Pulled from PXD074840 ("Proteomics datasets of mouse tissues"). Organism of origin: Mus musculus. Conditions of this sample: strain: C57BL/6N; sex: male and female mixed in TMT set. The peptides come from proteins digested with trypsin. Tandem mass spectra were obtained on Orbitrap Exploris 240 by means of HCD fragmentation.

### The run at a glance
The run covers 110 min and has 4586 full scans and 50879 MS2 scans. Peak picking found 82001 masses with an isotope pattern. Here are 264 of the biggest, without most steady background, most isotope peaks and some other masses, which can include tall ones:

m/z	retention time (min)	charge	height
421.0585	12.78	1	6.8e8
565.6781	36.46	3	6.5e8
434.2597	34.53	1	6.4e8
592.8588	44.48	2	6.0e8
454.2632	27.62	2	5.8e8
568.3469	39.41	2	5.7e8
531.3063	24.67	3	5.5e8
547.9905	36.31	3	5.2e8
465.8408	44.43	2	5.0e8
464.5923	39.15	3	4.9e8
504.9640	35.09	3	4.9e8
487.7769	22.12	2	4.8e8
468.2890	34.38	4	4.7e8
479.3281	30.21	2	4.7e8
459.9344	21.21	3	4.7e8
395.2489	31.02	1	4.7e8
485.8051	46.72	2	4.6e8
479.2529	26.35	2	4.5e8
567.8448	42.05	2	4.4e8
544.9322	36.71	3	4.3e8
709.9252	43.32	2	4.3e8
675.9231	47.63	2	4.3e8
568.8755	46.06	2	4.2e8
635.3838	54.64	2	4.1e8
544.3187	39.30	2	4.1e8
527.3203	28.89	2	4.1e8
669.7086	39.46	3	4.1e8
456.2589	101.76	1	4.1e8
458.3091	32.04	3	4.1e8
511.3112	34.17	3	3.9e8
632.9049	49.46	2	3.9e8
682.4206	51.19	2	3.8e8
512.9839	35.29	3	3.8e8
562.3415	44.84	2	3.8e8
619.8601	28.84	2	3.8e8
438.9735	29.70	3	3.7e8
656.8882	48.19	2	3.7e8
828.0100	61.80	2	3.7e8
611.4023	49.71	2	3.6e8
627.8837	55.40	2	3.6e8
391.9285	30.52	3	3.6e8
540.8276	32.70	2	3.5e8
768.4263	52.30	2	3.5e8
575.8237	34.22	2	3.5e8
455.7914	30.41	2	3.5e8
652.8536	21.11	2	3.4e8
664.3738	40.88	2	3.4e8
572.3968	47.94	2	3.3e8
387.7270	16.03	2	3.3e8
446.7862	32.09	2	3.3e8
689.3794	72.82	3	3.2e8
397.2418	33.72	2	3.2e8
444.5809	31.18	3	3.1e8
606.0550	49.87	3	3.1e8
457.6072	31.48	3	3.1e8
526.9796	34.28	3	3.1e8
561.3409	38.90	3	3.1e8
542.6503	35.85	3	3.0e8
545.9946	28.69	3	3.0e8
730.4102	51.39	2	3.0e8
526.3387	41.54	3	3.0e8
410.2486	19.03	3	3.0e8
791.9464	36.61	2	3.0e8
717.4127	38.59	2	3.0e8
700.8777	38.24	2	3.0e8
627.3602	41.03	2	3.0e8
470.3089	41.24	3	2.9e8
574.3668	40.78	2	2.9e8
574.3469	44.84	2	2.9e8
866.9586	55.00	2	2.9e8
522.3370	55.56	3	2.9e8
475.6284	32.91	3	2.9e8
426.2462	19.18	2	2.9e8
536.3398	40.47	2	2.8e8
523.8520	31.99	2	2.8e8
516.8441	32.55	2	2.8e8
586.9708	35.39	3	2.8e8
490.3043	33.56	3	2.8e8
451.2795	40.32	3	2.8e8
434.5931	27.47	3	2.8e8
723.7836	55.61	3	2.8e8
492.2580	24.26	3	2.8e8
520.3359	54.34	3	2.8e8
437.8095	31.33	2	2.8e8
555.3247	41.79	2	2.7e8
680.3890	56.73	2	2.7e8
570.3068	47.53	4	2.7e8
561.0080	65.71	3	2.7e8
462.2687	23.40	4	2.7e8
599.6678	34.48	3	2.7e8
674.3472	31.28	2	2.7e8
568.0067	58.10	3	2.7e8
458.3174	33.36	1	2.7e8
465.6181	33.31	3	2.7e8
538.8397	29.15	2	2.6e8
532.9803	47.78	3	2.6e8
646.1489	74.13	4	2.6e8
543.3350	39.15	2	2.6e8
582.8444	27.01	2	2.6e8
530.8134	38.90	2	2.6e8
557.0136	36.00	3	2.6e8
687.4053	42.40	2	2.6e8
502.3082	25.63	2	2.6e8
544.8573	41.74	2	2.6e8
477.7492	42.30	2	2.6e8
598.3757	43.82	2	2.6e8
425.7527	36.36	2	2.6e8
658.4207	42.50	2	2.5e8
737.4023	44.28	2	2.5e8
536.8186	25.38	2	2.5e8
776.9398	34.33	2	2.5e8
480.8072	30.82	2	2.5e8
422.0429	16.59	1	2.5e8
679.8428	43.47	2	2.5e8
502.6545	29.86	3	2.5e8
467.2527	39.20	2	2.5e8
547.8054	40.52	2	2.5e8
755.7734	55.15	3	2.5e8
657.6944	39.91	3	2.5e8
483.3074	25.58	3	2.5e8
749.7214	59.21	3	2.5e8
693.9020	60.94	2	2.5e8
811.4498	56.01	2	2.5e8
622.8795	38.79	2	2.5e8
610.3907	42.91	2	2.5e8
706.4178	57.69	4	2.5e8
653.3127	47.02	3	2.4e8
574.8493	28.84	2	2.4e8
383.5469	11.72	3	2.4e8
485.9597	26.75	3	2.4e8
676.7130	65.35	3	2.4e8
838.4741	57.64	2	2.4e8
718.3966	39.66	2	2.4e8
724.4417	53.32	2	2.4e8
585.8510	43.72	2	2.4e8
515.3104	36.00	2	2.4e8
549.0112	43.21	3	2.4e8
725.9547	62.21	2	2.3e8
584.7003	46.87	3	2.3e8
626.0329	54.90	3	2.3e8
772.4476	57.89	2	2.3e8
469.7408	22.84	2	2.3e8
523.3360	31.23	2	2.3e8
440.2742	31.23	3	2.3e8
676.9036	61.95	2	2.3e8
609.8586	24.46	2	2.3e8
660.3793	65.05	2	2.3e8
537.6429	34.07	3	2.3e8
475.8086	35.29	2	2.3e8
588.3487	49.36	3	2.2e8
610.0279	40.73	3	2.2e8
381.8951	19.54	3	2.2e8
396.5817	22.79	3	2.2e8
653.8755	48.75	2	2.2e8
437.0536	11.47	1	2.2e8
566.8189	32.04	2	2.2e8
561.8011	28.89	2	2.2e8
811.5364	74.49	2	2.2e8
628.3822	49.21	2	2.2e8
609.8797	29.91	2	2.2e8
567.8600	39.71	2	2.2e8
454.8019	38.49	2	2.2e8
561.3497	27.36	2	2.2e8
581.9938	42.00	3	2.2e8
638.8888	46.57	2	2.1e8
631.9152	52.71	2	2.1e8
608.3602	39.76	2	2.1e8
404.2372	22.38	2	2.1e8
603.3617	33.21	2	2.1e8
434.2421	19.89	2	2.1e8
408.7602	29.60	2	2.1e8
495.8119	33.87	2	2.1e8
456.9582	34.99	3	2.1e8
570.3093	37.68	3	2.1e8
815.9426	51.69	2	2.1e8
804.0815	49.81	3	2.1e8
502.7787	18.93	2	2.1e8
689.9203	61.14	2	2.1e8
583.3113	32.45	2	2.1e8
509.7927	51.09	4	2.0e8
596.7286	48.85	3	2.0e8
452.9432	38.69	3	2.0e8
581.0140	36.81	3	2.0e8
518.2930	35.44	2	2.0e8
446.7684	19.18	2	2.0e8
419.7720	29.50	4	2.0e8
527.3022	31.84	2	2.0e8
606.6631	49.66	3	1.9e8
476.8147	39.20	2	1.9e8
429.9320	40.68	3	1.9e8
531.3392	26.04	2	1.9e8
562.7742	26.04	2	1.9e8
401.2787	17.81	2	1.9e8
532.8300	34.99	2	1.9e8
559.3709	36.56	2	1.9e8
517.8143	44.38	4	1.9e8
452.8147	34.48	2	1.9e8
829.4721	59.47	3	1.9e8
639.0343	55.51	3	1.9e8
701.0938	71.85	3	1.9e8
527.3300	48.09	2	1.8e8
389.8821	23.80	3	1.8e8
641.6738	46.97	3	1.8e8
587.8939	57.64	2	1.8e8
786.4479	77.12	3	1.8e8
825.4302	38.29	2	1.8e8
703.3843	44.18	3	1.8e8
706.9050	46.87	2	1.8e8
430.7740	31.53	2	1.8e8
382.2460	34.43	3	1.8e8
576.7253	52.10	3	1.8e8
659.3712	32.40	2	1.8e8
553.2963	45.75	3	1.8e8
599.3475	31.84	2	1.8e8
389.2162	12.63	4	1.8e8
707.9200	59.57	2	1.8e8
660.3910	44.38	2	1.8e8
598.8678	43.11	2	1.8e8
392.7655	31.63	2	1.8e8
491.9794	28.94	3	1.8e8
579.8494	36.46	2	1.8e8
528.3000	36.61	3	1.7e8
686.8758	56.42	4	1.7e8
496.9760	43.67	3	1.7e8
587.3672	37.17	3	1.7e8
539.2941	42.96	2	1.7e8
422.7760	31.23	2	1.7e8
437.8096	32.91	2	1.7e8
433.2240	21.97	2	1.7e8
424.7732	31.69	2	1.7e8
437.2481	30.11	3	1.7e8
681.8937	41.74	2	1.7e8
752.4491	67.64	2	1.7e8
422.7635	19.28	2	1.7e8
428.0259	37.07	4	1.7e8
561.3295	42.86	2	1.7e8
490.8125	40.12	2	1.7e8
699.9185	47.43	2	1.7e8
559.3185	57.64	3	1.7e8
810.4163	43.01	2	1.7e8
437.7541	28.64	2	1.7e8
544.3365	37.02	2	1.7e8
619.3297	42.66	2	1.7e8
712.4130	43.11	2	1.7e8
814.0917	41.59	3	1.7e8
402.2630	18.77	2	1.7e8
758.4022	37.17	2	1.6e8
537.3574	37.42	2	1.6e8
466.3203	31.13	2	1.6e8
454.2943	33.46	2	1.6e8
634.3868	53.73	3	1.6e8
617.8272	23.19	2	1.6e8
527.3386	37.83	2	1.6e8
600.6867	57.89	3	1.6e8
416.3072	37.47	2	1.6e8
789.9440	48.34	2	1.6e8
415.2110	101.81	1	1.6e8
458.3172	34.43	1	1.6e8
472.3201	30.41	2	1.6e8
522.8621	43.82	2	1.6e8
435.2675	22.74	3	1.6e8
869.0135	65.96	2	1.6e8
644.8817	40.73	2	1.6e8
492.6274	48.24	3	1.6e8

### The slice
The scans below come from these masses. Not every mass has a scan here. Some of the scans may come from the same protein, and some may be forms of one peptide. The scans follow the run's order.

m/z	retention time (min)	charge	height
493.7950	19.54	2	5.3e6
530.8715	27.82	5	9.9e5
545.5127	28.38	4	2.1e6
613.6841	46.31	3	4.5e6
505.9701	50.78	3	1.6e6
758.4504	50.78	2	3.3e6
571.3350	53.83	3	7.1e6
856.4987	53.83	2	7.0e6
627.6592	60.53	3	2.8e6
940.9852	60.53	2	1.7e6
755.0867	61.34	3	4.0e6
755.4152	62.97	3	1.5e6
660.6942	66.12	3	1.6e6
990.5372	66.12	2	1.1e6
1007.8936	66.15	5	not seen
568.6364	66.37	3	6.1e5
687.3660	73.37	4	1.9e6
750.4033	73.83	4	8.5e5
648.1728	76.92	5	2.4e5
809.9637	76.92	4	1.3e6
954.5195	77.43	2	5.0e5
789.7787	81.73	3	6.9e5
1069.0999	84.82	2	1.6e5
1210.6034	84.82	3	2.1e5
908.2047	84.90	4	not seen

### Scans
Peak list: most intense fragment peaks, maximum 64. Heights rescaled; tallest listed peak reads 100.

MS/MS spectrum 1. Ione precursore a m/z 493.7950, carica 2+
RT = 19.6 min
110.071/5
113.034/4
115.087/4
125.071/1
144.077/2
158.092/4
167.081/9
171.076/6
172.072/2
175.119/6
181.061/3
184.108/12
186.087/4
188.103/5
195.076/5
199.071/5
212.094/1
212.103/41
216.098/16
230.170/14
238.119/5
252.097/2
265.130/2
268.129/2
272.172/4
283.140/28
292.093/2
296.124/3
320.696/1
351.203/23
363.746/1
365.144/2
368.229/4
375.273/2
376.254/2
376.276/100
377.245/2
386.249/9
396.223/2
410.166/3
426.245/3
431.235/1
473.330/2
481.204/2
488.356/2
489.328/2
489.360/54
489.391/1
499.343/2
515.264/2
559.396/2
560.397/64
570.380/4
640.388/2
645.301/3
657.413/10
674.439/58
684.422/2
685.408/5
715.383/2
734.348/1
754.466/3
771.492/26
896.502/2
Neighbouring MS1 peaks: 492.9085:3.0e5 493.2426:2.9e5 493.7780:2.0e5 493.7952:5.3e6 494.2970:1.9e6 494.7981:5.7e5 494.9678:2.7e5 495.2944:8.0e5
First choice: TNPNAIK[TMT6plex]
Est. probability: 98%
Protein: Phosphoenolpyruvate carboxykinase, cytosolic [GTP] (Pck1, Q9Z2V4)
Marked peaks:
y1	376.28
y2	489.36
y3	560.40
y4	674.44
y5	771.49
y5²⁺	386.25
b2	216.10
y4-NH3	657.41
y5-NH3	754.47
b2-NH3	199.07
b3-NH3	296.12
b4-NH3	410.17
b5-NH3	481.20
a2	188.10
int(NA-CO)	158.09
int(NP-CO)	184.11
int(NA)	186.09
int(NP)	212.10
int(PNA)	283.14
int(PNAI)	396.22
tag ion	230.17

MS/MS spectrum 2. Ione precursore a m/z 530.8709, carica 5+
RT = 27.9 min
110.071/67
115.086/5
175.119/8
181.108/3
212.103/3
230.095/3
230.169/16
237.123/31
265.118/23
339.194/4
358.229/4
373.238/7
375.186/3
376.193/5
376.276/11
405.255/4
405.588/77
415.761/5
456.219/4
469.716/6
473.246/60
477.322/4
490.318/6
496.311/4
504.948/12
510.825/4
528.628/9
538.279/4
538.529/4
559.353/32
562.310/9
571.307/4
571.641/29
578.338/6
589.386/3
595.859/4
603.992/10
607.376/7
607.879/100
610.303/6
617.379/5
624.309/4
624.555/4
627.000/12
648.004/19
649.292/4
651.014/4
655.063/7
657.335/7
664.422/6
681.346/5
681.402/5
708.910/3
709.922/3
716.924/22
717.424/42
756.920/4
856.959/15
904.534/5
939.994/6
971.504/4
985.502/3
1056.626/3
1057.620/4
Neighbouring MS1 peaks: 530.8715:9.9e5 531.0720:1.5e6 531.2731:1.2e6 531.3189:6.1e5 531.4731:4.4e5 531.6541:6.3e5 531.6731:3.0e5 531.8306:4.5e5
First choice: [TMT6plex]-NK[TMT6plex]EWRPQDAEPC[Carbamidomethyl]AHPNSR
Est. probability: 99%
Protein: Phosphoenolpyruvate carboxykinase, cytosolic [GTP] (Pck1, Q9Z2V4)
Marked peaks:
y1	175.12
y3	376.19
y4	473.25
y5	610.30
y6	681.35
y8²⁺	469.72
b3²⁺	415.76
b8²⁺	756.92
b8³⁺	504.95
b9³⁺	528.63
b10²⁺	856.96
b10³⁺	571.64
b11³⁺	603.99
b12²⁺	985.50
b12³⁺	657.34
y4-NH3	456.22
b5-NH3²⁺	578.34
imm. H	110.07
tag ion	230.17

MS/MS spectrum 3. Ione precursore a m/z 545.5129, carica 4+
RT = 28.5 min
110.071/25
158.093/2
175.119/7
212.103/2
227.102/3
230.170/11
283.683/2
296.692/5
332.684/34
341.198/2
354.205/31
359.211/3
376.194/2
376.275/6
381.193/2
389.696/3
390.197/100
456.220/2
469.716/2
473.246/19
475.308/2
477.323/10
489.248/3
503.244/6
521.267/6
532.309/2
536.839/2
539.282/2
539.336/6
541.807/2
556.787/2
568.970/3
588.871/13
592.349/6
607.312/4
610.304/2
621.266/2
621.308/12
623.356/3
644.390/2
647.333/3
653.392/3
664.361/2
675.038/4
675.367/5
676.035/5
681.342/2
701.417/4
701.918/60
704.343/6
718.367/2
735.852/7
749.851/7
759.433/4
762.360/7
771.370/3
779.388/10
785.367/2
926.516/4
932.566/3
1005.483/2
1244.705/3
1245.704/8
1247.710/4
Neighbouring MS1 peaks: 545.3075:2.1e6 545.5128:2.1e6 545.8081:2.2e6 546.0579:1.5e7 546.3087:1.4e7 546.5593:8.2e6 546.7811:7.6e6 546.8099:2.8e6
Compared with scan 2, this peptide measures about 471.30 Da lighter. Shared peaks include that scan's y1, y3, y4, y5, y6 and y8²⁺. Moved by the same mass, divided by the ion's charge: scan 2's b8²⁺ to 521.27 (b6²⁺ here), b10²⁺ to 621.31 (b8²⁺ here), b12²⁺ to 749.85 (b10²⁺ here).
First choice: [TMT6plex]-EWRPQDAEPC[Carbamidomethyl]AHPNSR
Est. probability: 99%
Protein: Phosphoenolpyruvate carboxykinase, cytosolic [GTP] (Pck1, Q9Z2V4)
Marked peaks:
y1	175.12
y3	376.19
y4	473.25
y5	610.30
y6	681.34
y8²⁺	469.72
b1	359.21
b6²⁺	521.27
b7²⁺	556.79
b8²⁺	621.31
b10²⁺	749.85
b11²⁺	785.37
y1-NH3	158.09
y4-NH3	456.22
imm. H	110.07
tag ion	230.17
Another precursor seems to contribute: [TMT6plex]-RYDDPEVQK[TMT6plex]DTK[TMT6plex] (4+, m/z 546.06): y1 376.28, y2 477.32, y3 592.35, b3 664.36, b4 779.39, b6 1005.48

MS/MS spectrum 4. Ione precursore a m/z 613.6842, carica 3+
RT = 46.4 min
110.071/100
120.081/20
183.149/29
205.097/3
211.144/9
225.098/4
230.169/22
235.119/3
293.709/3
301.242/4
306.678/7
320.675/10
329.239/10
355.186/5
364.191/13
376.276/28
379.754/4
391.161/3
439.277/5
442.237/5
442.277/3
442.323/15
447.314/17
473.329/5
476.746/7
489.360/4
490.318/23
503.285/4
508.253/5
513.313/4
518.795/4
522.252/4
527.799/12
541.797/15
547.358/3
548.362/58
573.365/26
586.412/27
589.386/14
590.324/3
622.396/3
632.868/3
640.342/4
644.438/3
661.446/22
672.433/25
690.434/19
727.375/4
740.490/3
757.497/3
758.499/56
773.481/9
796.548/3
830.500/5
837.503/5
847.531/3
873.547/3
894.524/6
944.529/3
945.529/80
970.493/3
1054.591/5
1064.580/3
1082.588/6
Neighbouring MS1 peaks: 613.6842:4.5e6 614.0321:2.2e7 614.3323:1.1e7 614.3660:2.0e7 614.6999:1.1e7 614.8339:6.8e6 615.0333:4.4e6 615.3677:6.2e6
First choice: [TMT6plex]-C[Carbamidomethyl]LHSVGC[Carbamidomethyl]PLPLK[TMT6plex]
Est. probability: 99%
Protein: Phosphoenolpyruvate carboxykinase, cytosolic [GTP] (Pck1, Q9Z2V4)
Marked peaks:
y1	376.28
y2	489.36
y3	586.41
y3²⁺	293.71
y5	796.55
b2	503.29
b3	640.34
b3²⁺	320.68
b4	727.38
b4²⁺	364.19
b6²⁺	442.24
b7²⁺	522.25
b4-H2O²⁺	355.19
imm. H	110.07
tag ion	230.17

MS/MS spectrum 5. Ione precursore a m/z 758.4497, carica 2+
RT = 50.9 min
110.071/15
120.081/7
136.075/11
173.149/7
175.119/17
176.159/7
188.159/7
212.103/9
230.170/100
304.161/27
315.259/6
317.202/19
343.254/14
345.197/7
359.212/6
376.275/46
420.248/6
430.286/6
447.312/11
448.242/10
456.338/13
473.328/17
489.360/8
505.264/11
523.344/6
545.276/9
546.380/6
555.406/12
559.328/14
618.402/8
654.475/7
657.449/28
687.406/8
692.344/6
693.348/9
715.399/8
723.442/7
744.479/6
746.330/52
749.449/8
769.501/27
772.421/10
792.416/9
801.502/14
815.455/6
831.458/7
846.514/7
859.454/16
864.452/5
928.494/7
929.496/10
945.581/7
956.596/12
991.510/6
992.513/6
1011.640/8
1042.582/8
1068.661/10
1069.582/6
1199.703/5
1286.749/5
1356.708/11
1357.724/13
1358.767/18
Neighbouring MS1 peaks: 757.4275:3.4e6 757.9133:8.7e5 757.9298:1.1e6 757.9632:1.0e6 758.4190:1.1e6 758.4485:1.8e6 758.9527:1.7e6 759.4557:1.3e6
First choice: [TMT6plex]-SMGPLGSPLAK[TMT6plex]
Est. probability: 99%
Protein: Phosphoenolpyruvate carboxykinase, cytosolic [GTP] (Pck1, Q9Z2V4)
Marked peaks:
y1	376.28
y2	447.31
y4	657.45
y5	744.48
y6	801.50
y8	1011.64
y9	1068.66
y10	1199.70
b1	317.20
b2	448.24
b3	505.26
b5	715.40
b6	772.42
b7	859.45
b9	1069.58
y2-NH3	430.29
a2	420.25
a5	687.41
a7	831.46
precursor-H2O²⁺	749.45
tag ion	230.17

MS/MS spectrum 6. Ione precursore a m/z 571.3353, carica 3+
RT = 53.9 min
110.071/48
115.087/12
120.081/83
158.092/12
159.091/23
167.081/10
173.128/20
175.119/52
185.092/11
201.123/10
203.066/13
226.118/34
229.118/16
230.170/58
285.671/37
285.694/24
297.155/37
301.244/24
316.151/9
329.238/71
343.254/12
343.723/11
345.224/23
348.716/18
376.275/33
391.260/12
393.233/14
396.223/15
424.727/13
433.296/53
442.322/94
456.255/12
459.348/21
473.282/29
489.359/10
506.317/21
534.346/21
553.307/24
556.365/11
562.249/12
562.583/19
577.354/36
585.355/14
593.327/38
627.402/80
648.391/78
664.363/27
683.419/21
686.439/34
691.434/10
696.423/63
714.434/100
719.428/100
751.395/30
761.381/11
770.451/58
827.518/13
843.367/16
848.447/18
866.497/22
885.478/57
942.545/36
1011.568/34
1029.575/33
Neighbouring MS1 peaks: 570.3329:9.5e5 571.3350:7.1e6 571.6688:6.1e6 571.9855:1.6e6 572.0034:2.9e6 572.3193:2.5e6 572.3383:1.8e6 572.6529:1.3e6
First choice: [TMT6plex]-VIQGSLDSLPQAVR
Est. probability: 99%
Protein: Phosphoenolpyruvate carboxykinase, cytosolic [GTP] (Pck1, Q9Z2V4)
Marked peaks:
y1	175.12
y3	345.22
y4	473.28
y5²⁺	285.67
y6	683.42
y7	770.45
y8	885.48
b1	329.24
b2	442.32
b4	627.40
b5	714.43
b6	827.52
b7	942.55
b8	1029.58
y1-NH3	158.09
y4-NH3	456.26
y5-NH3	553.31
b5-H2O	696.42
b8-H2O	1011.57
a1	301.24
a5	686.44
int(SL-CO)	173.13
int(SL)	201.12
int(DS)	203.07
int(PQ)	226.12
int(LD)	229.12
int(PQA)	297.16
int(SLD)	316.15
int(PQAV)	396.22
tag ion	230.17

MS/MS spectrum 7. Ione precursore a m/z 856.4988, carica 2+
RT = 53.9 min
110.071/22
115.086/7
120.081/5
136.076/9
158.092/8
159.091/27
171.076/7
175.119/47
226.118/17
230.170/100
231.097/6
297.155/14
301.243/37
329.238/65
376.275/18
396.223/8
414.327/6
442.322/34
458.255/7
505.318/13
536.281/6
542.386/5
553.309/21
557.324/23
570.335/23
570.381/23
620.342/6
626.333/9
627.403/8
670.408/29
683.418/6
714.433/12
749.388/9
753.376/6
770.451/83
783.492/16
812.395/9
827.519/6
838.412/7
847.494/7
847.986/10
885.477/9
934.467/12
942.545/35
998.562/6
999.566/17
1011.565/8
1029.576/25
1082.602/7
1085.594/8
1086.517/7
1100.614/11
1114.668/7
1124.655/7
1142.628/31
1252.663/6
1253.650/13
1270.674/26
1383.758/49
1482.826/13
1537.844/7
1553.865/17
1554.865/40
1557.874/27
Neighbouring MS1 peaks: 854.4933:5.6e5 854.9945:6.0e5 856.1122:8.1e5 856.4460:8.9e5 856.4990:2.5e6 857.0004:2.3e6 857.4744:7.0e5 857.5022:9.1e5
Same neutral mass as scan 6, in a different charge state and at about the same time. Shared peaks include that scan's b5, b6, b7, b8, y1, y6, y7 and y8.
First choice: [TMT6plex]-VIQGSLDSLPQAVR
Est. probability: 99%
Protein: Phosphoenolpyruvate carboxykinase, cytosolic [GTP] (Pck1, Q9Z2V4)
Marked peaks:
y1	175.12
y5	570.34
y6	683.42
y7	770.45
y8	885.48
y9	998.56
y10	1085.59
y12	1270.67
y13	1383.76
b1	329.24
b2	442.32
b3	570.38
b4	627.40
b5	714.43
b6	827.52
b7	942.55
b8	1029.58
y1-NH3	158.09
y5-NH3	553.31
y12-H2O	1252.66
y12-NH3	1253.65
b8-H2O	1011.57
b9-H2O	1124.66
a1	301.24
a2	414.33
a3	542.39
precursor-H2O²⁺	847.49
precursor-NH3²⁺	847.99
int(PQ)	226.12
int(PQA)	297.16
int(PQAV)	396.22
tag ion	230.17

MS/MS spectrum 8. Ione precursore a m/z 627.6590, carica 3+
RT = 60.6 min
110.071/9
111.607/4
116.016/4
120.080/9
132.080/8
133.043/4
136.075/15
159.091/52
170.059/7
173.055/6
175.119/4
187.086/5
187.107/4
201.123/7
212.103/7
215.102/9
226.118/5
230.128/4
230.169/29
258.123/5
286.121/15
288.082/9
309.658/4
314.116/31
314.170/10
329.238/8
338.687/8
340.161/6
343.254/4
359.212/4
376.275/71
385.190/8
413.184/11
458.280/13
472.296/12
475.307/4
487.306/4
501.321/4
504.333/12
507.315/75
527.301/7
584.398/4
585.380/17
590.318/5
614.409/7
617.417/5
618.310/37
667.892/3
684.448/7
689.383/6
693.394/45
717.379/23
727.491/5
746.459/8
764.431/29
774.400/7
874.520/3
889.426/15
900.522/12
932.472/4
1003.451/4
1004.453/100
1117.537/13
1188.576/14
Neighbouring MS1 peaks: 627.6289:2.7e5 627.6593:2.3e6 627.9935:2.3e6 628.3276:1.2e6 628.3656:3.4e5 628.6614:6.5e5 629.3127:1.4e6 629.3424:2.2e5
First choice: [TMT6plex]-VEC[Carbamidomethyl]VGDDIAWMK[TMT6plex]
Est. probability: 99%
Protein: Phosphoenolpyruvate carboxykinase, cytosolic [GTP] (Pck1, Q9Z2V4)
Marked peaks:
y1	376.28
y2	507.32
y3	693.39
y4	764.43
b1	329.24
b2	458.28
b3	618.31
b4	717.38
b5	774.40
b6	889.43
b7	1004.45
b8	1117.54
b9	1188.58
y3-NH3²⁺	338.69
a3	590.32
a4	689.38
int(GD)	173.06
int(AW-CO)	230.13
int(AW)	258.12
int(GDD)	288.08
imm. C(cam)	133.04
imm. W	159.09
tag ion	230.17

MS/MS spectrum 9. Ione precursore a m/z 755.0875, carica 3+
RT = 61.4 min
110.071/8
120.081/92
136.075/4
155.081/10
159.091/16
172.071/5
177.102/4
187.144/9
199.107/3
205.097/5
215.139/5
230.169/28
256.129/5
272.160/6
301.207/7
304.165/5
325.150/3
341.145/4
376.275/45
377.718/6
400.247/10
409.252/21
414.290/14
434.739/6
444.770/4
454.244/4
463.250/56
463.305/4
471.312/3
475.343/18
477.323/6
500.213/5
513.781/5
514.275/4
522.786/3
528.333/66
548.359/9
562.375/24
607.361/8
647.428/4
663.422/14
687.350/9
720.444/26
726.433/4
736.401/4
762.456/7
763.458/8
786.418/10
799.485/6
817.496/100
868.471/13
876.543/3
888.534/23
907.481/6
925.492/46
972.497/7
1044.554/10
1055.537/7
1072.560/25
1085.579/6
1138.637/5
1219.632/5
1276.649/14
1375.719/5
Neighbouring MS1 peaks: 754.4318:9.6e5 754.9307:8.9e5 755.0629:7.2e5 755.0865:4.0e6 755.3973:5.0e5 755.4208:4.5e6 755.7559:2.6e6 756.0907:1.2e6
First choice: [TMT6plex]-AINPENGFFGVAPGTSVK[TMT6plex]
Est. probability: 99%
Protein: Phosphoenolpyruvate carboxykinase, cytosolic [GTP] (Pck1, Q9Z2V4)
Marked peaks:
y1	376.28
y2	475.34
y3	562.38
y4	663.42
y5	720.44
y6	817.50
y6²⁺	409.25
y7	888.53
y7²⁺	444.77
b1	301.21
b2	414.29
b3	528.33
b6	868.47
b7	925.49
b8	1072.56
b9	1219.63
b10	1276.65
b11	1375.72
y6-H2O	799.49
y6-H2O²⁺	400.25
b7-H2O	907.48
b8-NH3	1055.54
int(PG)	155.08
int(NG)	172.07
int(GF-CO)	177.10
int(GF)	205.10
int(PGT)	256.13
int(FGV)	304.17
int(NPE)	341.15
imm. F	120.08
tag ion	230.17
Another precursor seems to contribute: [TMT6plex]-QDVDVWLWQQEGSSK[TMT6plex] (3+, m/z 755.06): y2 463.31, y4 607.36, b4 687.35, y5 736.40, b5 786.42, b6 972.50, b7 1085.58

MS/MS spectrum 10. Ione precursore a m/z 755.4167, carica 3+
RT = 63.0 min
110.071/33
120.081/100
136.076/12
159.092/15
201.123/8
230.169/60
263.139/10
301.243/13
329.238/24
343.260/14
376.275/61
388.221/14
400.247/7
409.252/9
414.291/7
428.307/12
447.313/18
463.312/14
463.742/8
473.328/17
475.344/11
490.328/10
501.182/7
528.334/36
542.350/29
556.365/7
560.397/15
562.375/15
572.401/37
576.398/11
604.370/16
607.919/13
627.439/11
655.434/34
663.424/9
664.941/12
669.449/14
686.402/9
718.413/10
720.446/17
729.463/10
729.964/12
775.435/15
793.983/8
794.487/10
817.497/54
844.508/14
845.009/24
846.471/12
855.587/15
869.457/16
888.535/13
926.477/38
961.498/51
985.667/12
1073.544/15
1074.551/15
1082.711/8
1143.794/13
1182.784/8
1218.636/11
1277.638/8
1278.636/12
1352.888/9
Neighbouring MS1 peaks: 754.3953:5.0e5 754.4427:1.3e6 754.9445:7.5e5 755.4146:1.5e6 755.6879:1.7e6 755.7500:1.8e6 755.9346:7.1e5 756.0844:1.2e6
Relative to scan 9, the neutral mass is about 0.99 Da heavier. Shared peaks include scan 9's y1, y2, y3, y4, y5, y6, y6²⁺ and y7. Shifted by that mass: that scan's b6 to 869.46, b7 to 926.48, b8 to 1073.54, b10 to 1277.64.
First choice: [TMT6plex]-AINPEN[Deamidated]GFFGVAPGTSVK[TMT6plex]
Est. probability: 95%
Protein: Phosphoenolpyruvate carboxykinase, cytosolic [GTP] (Pck1, Q9Z2V4)
Marked peaks:
y1	376.28
y2	475.34
y3	562.38
y4	663.42
y5	720.45
y6	817.50
y6²⁺	409.25
y7	888.54
b2	414.29
b3	528.33
b6	869.46
b7	926.48
b8	1073.54
b10	1277.64
y6-H2O²⁺	400.25
imm. F	120.08
tag ion	230.17
b8 M+1	1074.55
b10 M+1	1278.64

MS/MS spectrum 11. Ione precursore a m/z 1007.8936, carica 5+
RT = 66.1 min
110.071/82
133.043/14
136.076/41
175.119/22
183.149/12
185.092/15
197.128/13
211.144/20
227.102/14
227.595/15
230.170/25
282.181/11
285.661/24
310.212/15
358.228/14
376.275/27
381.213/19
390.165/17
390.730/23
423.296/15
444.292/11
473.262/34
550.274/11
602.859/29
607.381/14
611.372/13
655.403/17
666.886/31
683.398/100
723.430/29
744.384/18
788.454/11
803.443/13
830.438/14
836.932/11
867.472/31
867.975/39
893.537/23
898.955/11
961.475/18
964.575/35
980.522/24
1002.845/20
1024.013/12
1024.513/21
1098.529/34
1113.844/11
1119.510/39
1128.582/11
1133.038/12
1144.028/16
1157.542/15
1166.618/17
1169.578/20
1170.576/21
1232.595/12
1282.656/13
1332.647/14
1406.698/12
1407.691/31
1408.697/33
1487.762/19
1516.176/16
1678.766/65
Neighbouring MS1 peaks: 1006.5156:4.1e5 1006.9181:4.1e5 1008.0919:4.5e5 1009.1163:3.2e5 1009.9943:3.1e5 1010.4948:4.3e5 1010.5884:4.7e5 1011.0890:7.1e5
First choice: [TMT6plex]-K[TMT6plex]FVEGNAQLC[Carbamidomethyl]QPEYIHIC[Carbamidomethyl]DGSEEEYGQLLAHMQEEGVIR
Est. probability: 90%
Protein: Phosphoenolpyruvate carboxykinase, cytosolic [GTP] (Pck1, Q9Z2V4)
Marked peaks:
y1	175.12
y4	444.29
y7	830.44
y8	961.48
y9	1098.53
y10	1169.58
y11	1282.66
b7²⁺	602.86
b8²⁺	666.89
b9²⁺	723.43
b10²⁺	803.44
b11²⁺	867.47
b13²⁺	980.52
int(PEY)	390.17
imm. H	110.07
imm. C(cam)	133.04
imm. Y	136.08
tag ion	230.17
b11²⁺ M+1	867.98
y10 M+1	1170.58

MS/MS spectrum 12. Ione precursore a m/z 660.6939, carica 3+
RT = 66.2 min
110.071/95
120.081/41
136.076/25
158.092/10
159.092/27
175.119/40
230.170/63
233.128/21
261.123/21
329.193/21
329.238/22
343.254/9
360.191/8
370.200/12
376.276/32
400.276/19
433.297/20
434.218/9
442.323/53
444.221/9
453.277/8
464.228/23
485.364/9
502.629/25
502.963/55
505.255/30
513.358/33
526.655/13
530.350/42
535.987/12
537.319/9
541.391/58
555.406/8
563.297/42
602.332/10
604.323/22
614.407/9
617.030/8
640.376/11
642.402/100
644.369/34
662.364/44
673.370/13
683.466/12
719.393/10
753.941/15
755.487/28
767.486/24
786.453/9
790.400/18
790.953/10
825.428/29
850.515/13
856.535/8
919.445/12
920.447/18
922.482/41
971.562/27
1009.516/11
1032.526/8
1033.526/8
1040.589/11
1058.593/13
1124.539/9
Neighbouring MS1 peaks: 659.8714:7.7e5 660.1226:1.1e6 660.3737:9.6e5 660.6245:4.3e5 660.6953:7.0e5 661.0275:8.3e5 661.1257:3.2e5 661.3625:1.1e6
First choice: [TMT6plex]-IGIELTDSPYVVASMR
Est. probability: 99%
Protein: Phosphoenolpyruvate carboxykinase, cytosolic [GTP] (Pck1, Q9Z2V4)
Marked peaks:
y1	175.12
y4	464.23
y5	563.30
y6	662.36
y7	825.43
y8	922.48
y9	1009.52
y10	1124.54
b1	343.25
b2	400.28
b3	513.36
b4	642.40
b5	755.49
b6	856.54
b7	971.56
b8	1058.59
y1-NH3	158.09
b8-H2O	1040.59
a3	485.36
a4	614.41
int(PYV)	360.19
imm. Y	136.08
tag ion	230.17
Another precursor seems to contribute: [TMT6plex]-VLVPEHEK[TMT6plex]DVLEWVAC[Carbamidomethyl]VR (4+, m/z 659.87): y3 434.22, b2 442.32, y4 505.26, b3 541.39, y5 604.32, b5 767.49, y6 790.40, y7 919.45, y8 1032.53

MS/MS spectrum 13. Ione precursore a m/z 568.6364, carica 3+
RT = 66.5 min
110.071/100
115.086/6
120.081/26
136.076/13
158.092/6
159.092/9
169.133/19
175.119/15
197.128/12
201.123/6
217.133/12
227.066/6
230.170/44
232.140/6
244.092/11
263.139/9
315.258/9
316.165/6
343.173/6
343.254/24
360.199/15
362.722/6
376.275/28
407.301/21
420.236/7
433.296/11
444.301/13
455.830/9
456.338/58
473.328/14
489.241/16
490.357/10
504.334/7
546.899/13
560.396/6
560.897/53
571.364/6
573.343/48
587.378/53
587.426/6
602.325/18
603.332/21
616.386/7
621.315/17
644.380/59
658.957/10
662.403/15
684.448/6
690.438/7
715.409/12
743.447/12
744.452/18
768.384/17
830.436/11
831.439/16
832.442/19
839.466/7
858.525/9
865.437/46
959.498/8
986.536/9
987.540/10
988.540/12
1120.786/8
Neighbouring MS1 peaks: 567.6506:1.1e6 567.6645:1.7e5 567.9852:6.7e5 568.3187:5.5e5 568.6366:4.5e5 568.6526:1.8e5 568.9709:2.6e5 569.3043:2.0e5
First choice: [TMT6plex]-IIMHDPFAMRPF
Est. probability: 99%
Protein: Phosphoenolpyruvate carboxykinase, cytosolic [GTP] (Pck1, Q9Z2V4)
Marked peaks:
y2	263.14
y5	621.32
y6	768.38
y7	865.44
b1	343.25
b2	456.34
b3	587.38
b4²⁺	362.72
b5	839.47
b5²⁺	420.24
a1	315.26
int(PFA)	316.17
imm. H	110.07
imm. F	120.08
tag ion	230.17

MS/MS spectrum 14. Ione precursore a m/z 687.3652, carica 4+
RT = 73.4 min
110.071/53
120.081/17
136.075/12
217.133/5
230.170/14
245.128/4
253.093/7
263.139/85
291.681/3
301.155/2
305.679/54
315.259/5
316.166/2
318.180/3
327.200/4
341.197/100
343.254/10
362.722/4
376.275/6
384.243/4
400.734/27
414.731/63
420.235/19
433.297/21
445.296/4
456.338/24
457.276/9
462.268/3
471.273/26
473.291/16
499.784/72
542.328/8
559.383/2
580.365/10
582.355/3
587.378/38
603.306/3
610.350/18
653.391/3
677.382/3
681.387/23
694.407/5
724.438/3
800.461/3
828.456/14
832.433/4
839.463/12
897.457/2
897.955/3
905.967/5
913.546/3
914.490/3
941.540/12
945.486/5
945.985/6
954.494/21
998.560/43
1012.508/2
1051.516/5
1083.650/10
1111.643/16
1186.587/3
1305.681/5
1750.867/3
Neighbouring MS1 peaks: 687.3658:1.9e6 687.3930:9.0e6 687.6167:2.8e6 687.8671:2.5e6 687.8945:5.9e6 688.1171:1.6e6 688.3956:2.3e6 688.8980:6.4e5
Compared with scan 13, this peptide measures about 1042.54 Da heavier. Recurring here: scan 13's b1, b2, b3, b4²⁺, b5 and b5²⁺. Shifted by that mass: scan 13's y2 to 1305.68 (y9 here).
First choice: [TMT6plex]-IIMHDPFAMRPFFGYNFGK[TMT6plex]
Est. probability: 99%
Protein: Phosphoenolpyruvate carboxykinase, cytosolic [GTP] (Pck1, Q9Z2V4)
Marked peaks:
y1	376.28
y2	433.30
y3	580.37
y4	694.41
y6	914.49
y9	1305.68
y12²⁺	832.43
y13²⁺	905.97
y14²⁺	954.49
b1	343.25
b2	456.34
b3	587.38
b4	724.44
b4²⁺	362.72
b5	839.46
b5²⁺	420.24
b14²⁺	945.49
y4-NH3	677.38
y6-NH3	897.46
y14-NH3²⁺	945.99
a1	315.26
a3	559.38
int(PFA)	316.17
int(PFAMR)	603.31
imm. H	110.07
imm. F	120.08
imm. Y	136.08
tag ion	230.17

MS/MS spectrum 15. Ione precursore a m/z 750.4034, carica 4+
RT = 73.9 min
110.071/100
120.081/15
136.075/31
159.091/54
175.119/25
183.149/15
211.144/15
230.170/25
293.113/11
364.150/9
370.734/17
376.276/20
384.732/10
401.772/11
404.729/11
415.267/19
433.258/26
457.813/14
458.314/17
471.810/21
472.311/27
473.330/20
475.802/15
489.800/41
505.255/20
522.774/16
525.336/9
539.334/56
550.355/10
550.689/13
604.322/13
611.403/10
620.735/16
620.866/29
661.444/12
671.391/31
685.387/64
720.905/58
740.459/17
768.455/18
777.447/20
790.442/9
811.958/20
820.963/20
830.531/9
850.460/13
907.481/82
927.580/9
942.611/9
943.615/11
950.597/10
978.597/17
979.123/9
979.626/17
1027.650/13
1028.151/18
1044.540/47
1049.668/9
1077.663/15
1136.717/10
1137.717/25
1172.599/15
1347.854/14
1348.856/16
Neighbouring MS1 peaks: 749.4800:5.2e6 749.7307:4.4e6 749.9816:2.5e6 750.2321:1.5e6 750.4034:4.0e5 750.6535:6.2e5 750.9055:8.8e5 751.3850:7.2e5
First choice: [TMT6plex]-RPEGVPLVYEALSWQHGVFVGAAMR
Est. probability: 98%
Protein: Phosphoenolpyruvate carboxykinase, cytosolic [GTP] (Pck1, Q9Z2V4)
Marked peaks:
y1	175.12
y5	505.26
y6	604.32
y8	850.46
y9	907.48
y10	1044.54
y10²⁺	522.77
y11	1172.60
b5	768.46
b5²⁺	384.73
b6²⁺	433.26
b7	978.60
b7²⁺	489.80
b8	1077.66
b8²⁺	539.33
b9²⁺	620.87
b10²⁺	685.39
b11²⁺	720.91
b12²⁺	777.45
b13²⁺	820.96
b13-H2O²⁺	811.96
a5	740.46
a7	950.60
a8	1049.67
int(PL-CO)	183.15
int(PL)	211.14
int(YE)	293.11
int(YEA)	364.15
imm. H	110.07
imm. F	120.08
imm. Y	136.08
imm. W	159.09
tag ion	230.17

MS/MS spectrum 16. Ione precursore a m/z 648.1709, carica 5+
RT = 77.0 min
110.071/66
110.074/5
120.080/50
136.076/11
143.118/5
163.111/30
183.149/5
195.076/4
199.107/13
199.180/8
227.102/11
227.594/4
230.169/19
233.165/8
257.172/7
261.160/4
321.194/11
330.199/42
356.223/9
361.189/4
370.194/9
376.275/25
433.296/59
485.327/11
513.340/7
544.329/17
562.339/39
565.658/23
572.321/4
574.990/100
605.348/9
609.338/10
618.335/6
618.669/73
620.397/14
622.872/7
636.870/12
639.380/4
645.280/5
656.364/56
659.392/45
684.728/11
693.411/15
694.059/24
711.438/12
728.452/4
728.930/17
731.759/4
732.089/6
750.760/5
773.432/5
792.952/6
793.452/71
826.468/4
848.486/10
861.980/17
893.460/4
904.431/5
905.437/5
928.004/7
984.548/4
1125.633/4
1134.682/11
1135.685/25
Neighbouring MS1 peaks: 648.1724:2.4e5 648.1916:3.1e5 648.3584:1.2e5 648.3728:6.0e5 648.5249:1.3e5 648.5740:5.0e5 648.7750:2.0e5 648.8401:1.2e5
First choice: [TMT6plex]-LAK[TMT6plex]EEGWLAEHMLILGITNPEGK[TMT6plex]
Est. probability: 99%
Protein: Phosphoenolpyruvate carboxykinase, cytosolic [GTP] (Pck1, Q9Z2V4)
Marked peaks:
y1	376.28
y2	433.30
y3	562.34
y4	659.39
y4²⁺	330.20
y5	773.43
y13²⁺	826.47
b7²⁺	636.87
b8²⁺	693.41
b9²⁺	728.93
b10²⁺	793.45
b11²⁺	861.98
b11³⁺	574.99
b12³⁺	618.67
b13³⁺	656.36
b14³⁺	694.06
b15³⁺	731.76
b16²⁺	1125.63
b16³⁺	750.76
y3-H2O	544.33
y4-H2O²⁺	321.19
int(PE-CO)	199.11
int(PE)	227.10
imm. H	110.07
tag ion	230.17
b15³⁺ M+1	732.09

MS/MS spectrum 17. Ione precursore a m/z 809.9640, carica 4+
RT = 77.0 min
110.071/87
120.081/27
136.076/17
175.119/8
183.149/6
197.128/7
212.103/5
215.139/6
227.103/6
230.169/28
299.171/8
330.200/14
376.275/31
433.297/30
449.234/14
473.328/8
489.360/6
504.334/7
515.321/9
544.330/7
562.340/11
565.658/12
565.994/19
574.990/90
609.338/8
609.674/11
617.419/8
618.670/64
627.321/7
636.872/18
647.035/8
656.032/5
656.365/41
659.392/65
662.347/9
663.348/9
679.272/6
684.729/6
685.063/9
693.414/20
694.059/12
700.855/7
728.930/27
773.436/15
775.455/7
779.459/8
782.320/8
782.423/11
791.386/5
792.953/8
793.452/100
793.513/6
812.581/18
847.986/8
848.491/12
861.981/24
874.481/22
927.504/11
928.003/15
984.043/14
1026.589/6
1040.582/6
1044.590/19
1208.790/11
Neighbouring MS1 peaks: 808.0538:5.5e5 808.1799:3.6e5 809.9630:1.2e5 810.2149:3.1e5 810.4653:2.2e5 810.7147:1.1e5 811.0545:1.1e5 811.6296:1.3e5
Same neutral mass as scan 16, at another charge and at about the same time. Shared peaks include that scan's b13³⁺, b14³⁺, y1, y2, y3, y4, y4²⁺ and y5.
First choice: [TMT6plex]-LAK[TMT6plex]EEGWLAEHMLILGITNPEGK[TMT6plex]
Est. probability: 99%
Protein: Phosphoenolpyruvate carboxykinase, cytosolic [GTP] (Pck1, Q9Z2V4)
Marked peaks:
y1	376.28
y2	433.30
y3	562.34
y4	659.39
y4²⁺	330.20
y5	773.44
y6	874.48
y8	1044.59
b5²⁺	515.32
b7²⁺	636.87
b8²⁺	693.41
b9²⁺	728.93
b10²⁺	793.45
b11²⁺	861.98
b11³⁺	574.99
b12²⁺	927.50
b12³⁺	618.67
b13²⁺	984.04
b13³⁺	656.37
b14²⁺	1040.58
b14³⁺	694.06
y3-H2O	544.33
int(IT-H2O)	197.13
int(NP)	212.10
int(IT)	215.14
int(PE)	227.10
imm. H	110.07
tag ion	230.17
b12²⁺ M+1	928.00

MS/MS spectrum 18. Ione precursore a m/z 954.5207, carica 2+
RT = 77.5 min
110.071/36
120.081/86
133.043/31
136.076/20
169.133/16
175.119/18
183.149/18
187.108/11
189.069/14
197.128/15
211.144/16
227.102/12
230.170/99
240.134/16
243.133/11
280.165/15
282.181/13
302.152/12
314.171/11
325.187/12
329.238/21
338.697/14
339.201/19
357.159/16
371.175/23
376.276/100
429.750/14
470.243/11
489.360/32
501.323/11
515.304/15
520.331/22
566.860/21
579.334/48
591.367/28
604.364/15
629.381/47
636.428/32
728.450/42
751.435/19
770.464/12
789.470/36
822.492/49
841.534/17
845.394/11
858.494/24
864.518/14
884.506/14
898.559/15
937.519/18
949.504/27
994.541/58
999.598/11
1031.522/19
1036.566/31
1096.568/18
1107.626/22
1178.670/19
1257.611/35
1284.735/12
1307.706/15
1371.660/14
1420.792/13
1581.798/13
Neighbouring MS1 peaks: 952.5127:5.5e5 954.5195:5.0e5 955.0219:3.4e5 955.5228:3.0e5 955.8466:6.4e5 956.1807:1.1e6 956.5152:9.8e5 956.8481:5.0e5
First choice: MGISVLEALGDGEFIK[TMT6plex]
Est. probability: 99%
Protein: Phosphoenolpyruvate carboxykinase, cytosolic [GTP] (Pck1, Q9Z2V4)
Marked peaks:
y1	376.28
y2	489.36
y3	636.43
y5	822.49
y6	937.52
y7	994.54
y8	1107.63
y9	1178.67
y10	1307.71
y11	1420.79
b2	189.07
b3	302.15
b4-H2O	371.18
b5-H2O	470.24
int(LEA)	314.17
imm. F	120.08
tag ion	230.17

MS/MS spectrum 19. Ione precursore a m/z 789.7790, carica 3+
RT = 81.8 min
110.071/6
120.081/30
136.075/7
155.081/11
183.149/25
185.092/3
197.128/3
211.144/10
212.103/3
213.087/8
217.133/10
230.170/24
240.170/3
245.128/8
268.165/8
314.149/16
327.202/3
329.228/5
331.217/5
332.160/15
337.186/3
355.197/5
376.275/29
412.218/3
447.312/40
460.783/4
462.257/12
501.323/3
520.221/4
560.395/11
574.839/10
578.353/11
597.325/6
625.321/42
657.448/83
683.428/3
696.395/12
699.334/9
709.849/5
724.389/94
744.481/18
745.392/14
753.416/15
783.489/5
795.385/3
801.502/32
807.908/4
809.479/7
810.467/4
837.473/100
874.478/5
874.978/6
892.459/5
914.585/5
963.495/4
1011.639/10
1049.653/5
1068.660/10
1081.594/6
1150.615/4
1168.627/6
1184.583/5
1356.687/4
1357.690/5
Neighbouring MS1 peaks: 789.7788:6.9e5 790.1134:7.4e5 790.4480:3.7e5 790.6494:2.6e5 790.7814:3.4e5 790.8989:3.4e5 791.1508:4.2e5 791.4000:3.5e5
Against scan 5, the neutral mass is about 851.43 Da heavier. Shared peaks include that scan's y1, y2, y4, y5, y6, y8 and y9. Shifted by that mass: scan 5's b1 to 1168.63 (b8 here), b3 to 1356.69 (b10 here).
First choice: [TMT6plex]-TMYVIPFSMGPLGSPLAK[TMT6plex]
Est. probability: 99%
Protein: Phosphoenolpyruvate carboxykinase, cytosolic [GTP] (Pck1, Q9Z2V4)
Marked peaks:
y1	376.28
y2	447.31
y3	560.40
y4	657.45
y4²⁺	329.23
y5	744.48
y6	801.50
y7	914.59
y8	1011.64
y9	1068.66
b1	331.22
b2	462.26
b3	625.32
b4	724.39
b5	837.47
b7	1081.59
b8	1168.63
b10	1356.69
y6-H2O	783.49
b8-H2O	1150.62
a3	597.33
a4	696.40
a5	809.48
int(GP)	155.08
int(IP-CO)	183.15
int(SP)	185.09
int(IP)	211.14
int(PF-CO)	217.13
int(PF)	245.13
int(GPL)	268.17
int(PFS-H2O)	314.15
int(PFS)	332.16
int(PLGS)	355.20
int(PFSMG)	520.22
imm. F	120.08
imm. Y	136.08
tag ion	230.17
b10 M+1	1357.69

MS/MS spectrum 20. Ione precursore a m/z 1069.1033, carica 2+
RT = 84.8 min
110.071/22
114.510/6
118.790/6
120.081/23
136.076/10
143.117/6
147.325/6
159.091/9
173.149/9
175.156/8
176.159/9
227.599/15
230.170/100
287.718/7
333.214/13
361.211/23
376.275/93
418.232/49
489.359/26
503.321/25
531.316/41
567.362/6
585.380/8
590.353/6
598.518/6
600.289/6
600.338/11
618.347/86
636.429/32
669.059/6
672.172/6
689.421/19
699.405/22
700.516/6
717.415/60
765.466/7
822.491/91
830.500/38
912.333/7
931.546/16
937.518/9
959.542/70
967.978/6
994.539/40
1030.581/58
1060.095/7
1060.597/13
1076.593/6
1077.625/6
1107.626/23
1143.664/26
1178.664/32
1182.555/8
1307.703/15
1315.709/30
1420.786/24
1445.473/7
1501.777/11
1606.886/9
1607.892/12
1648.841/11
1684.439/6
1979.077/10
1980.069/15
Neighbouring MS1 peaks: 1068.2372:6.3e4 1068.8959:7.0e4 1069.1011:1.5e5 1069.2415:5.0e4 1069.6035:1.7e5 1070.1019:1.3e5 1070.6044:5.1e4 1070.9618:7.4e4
Against scan 18, this peptide measures about 229.17 Da heavier. Shared peaks include scan 18's y3, y5, y6, y7, y8, y9, y10 and y11. Shifted by that mass: scan 18's b2 to 418.23, b3 to 531.32.
First choice: [TMT6plex]-MGISVLEALGDGEFIK[TMT6plex]
Est. probability: 99%
Protein: Phosphoenolpyruvate carboxykinase, cytosolic [GTP] (Pck1, Q9Z2V4)
Marked peaks:
y1	376.28
y2	489.36
y3	636.43
y4	765.47
y5	822.49
y6	937.52
y7	994.54
y8	1107.63
y9	1178.66
y10	1307.70
y11	1420.79
y13	1606.89
b1	361.21
b2	418.23
b3	531.32
b4	618.35
b5	717.42
b6	830.50
b7	959.54
b8	1030.58
b9	1143.66
b11	1315.71
b13	1501.78
b14	1648.84
b4-H2O	600.34
b5-H2O	699.41
a1	333.21
a3	503.32
a4	590.35
a5	689.42
a7	931.55
precursor-H2O²⁺	1060.10
precursor-NH3²⁺	1060.60
imm. F	120.08
tag ion	230.17
y13 M+1	1607.89

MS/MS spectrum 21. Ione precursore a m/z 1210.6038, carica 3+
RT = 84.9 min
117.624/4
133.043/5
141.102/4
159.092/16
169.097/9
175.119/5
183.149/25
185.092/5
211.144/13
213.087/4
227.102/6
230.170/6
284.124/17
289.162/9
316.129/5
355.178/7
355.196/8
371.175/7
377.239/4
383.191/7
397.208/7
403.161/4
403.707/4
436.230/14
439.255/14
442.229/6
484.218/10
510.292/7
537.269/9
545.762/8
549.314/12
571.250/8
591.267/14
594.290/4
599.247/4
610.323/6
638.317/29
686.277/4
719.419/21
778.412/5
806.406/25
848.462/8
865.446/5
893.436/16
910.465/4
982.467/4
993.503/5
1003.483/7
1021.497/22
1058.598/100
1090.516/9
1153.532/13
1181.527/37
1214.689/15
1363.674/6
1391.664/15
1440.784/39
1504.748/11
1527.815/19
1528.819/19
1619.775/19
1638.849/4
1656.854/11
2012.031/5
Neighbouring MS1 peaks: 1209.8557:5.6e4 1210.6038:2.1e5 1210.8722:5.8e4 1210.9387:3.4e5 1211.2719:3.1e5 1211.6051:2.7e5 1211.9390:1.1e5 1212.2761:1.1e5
First choice: [TMT6plex]-FC[Carbamidomethyl]TPASQC[Carbamidomethyl]PIIDPAWESPEGVPIEGIIFGGR
Est. probability: 99%
Protein: Phosphoenolpyruvate carboxykinase, cytosolic [GTP] (Pck1, Q9Z2V4)
Marked peaks:
y1	175.12
y3	289.16
y4	436.23
y5	549.31
y7	719.42
y8	848.46
y10	1058.60
y12	1214.69
y14	1440.78
y15	1527.82
y16	1656.85
b1	377.24
b2	537.27
b3	638.32
b5	806.41
b6	893.44
b7	1021.50
b8	1181.53
b10	1391.66
b11	1504.75
b12	1619.78
y16-H2O	1638.85
b7-H2O	1003.48
a3	610.32
a5	778.41
a6	865.45
a7	993.50
a8	1153.53
a10	1363.67
int(PA-CO)	141.10
int(PA)	169.10
int(PI-CO)	183.15
int(SP)	185.09
int(PI)	211.14
int(DP)	213.09
int(PE)	227.10
int(DPA)	284.12
int(WE)	316.13
int(PAW)	355.18
int(C[Carbamidomethyl]PI)	371.18
int(PEGV)	383.19
int(IDPA)	397.21
int(WES)	403.16
int(PIID)	439.26
int(PAWE)	484.22
int(PIEGI)	510.29
int(PAWES)	571.25
imm. C(cam)	133.04
imm. W	159.09
tag ion	230.17
y15 M+1	1528.82

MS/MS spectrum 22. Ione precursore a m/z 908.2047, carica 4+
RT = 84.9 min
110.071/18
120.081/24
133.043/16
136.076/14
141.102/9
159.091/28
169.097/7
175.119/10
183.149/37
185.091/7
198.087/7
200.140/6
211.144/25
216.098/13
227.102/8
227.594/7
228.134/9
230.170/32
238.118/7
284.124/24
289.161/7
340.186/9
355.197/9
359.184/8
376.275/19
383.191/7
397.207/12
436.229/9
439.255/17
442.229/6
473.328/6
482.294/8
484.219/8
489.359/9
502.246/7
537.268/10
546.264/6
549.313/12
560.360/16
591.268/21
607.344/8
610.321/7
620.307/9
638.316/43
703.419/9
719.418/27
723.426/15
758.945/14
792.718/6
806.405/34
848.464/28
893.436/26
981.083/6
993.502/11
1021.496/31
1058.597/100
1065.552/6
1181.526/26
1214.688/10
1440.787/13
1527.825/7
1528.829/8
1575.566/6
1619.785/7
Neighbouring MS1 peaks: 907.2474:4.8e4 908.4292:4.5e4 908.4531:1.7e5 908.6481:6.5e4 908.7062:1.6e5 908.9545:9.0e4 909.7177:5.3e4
The same neutral mass as scan 21, at another charge and at about the same time. The peaks in common include scan 21's y4, y5, y7, y8, y10, y12, y14 and y15.
First choice: [TMT6plex]-FC[Carbamidomethyl]TPASQC[Carbamidomethyl]PIIDPAWESPEGVPIEGIIFGGR
Est. probability: 99%
Protein: Phosphoenolpyruvate carboxykinase, cytosolic [GTP] (Pck1, Q9Z2V4)
Marked peaks:
y1	175.12
y3	289.16
y4	436.23
y5	549.31
y7	719.42
y8	848.46
y10	1058.60
y12	1214.69
y14	1440.79
y15	1527.83
b2	537.27
b3	638.32
b5	806.41
b6	893.44
b7	1021.50
b8	1181.53
b12	1619.79
b3-H2O	620.31
a3	610.32
a7	993.50
int(PA-CO)	141.10
int(PA)	169.10
int(PI-CO)	183.15
int(SP)	185.09
int(SQ-H2O)	198.09
int(PI)	211.14
int(SQ)	216.10
int(PE)	227.10
int(DPA)	284.12
int(PIE)	340.19
int(PEGV)	383.19
int(IDPA)	397.21
int(PIID)	439.26
int(PAWE)	484.22
int(PIIDPA)	607.34
imm. F	120.08
imm. C(cam)	133.04
imm. W	159.09
tag ion	230.17
y15 M+1	1528.83

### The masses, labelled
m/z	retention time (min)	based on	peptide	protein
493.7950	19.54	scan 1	TNPNAIK[TMT6plex]	Pck1
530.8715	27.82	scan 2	[TMT6plex]-NK[TMT6plex]EWRPQDAEPC[Carbamidomethyl]AHPNSR	Pck1
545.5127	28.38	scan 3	[TMT6plex]-EWRPQDAEPC[Carbamidomethyl]AHPNSR	Pck1
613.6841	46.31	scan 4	[TMT6plex]-C[Carbamidomethyl]LHSVGC[Carbamidomethyl]PLPLK[TMT6plex]	Pck1
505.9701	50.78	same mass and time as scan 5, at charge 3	[TMT6plex]-SMGPLGSPLAK[TMT6plex]	Pck1
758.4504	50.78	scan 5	[TMT6plex]-SMGPLGSPLAK[TMT6plex]	Pck1
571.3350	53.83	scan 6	[TMT6plex]-VIQGSLDSLPQAVR	Pck1
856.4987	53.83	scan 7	[TMT6plex]-VIQGSLDSLPQAVR	Pck1
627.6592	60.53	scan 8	[TMT6plex]-VEC[Carbamidomethyl]VGDDIAWMK[TMT6plex]	Pck1
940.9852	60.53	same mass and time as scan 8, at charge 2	[TMT6plex]-VEC[Carbamidomethyl]VGDDIAWMK[TMT6plex]	Pck1
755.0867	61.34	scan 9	[TMT6plex]-AINPENGFFGVAPGTSVK[TMT6plex]	Pck1
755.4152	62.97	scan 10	[TMT6plex]-AINPEN[Deamidated]GFFGVAPGTSVK[TMT6plex]	Pck1
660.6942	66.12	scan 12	[TMT6plex]-IGIELTDSPYVVASMR	Pck1
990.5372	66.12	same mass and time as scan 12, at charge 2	[TMT6plex]-IGIELTDSPYVVASMR	Pck1
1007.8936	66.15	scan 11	[TMT6plex]-K[TMT6plex]FVEGNAQLC[Carbamidomethyl]QPEYIHIC[Carbamidomethyl]DGSEEEYGQLLAHMQEEGVIR	Pck1
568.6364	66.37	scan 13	[TMT6plex]-IIMHDPFAMRPF	Pck1
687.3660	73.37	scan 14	[TMT6plex]-IIMHDPFAMRPFFGYNFGK[TMT6plex]	Pck1
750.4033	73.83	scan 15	[TMT6plex]-RPEGVPLVYEALSWQHGVFVGAAMR	Pck1
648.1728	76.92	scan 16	[TMT6plex]-LAK[TMT6plex]EEGWLAEHMLILGITNPEGK[TMT6plex]	Pck1
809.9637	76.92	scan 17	[TMT6plex]-LAK[TMT6plex]EEGWLAEHMLILGITNPEGK[TMT6plex]	Pck1
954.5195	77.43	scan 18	MGISVLEALGDGEFIK[TMT6plex]	Pck1
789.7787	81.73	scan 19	[TMT6plex]-TMYVIPFSMGPLGSPLAK[TMT6plex]	Pck1
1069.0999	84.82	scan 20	[TMT6plex]-MGISVLEALGDGEFIK[TMT6plex]	Pck1
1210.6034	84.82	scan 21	[TMT6plex]-FC[Carbamidomethyl]TPASQC[Carbamidomethyl]PIIDPAWESPEGVPIEGIIFGGR	Pck1
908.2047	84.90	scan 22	[TMT6plex]-FC[Carbamidomethyl]TPASQC[Carbamidomethyl]PIIDPAWESPEGVPIEGIIFGGR	Pck1

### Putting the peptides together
- Scans 1, 2, 3, 4, 5, 6, 7, 8, 9, 10, 11, 12, 13, 14, 15, 16, 17, 18, 19, 20, 21 and 22: 17 peptides of Phosphoenolpyruvate carboxykinase, cytosolic [GTP] (Pck1, Q9Z2V4). These scans cover residues 15-67, 138-171, 176-203, 254-276, 305-316, 325-349, 388-461 and 474-492 of its 622 residues.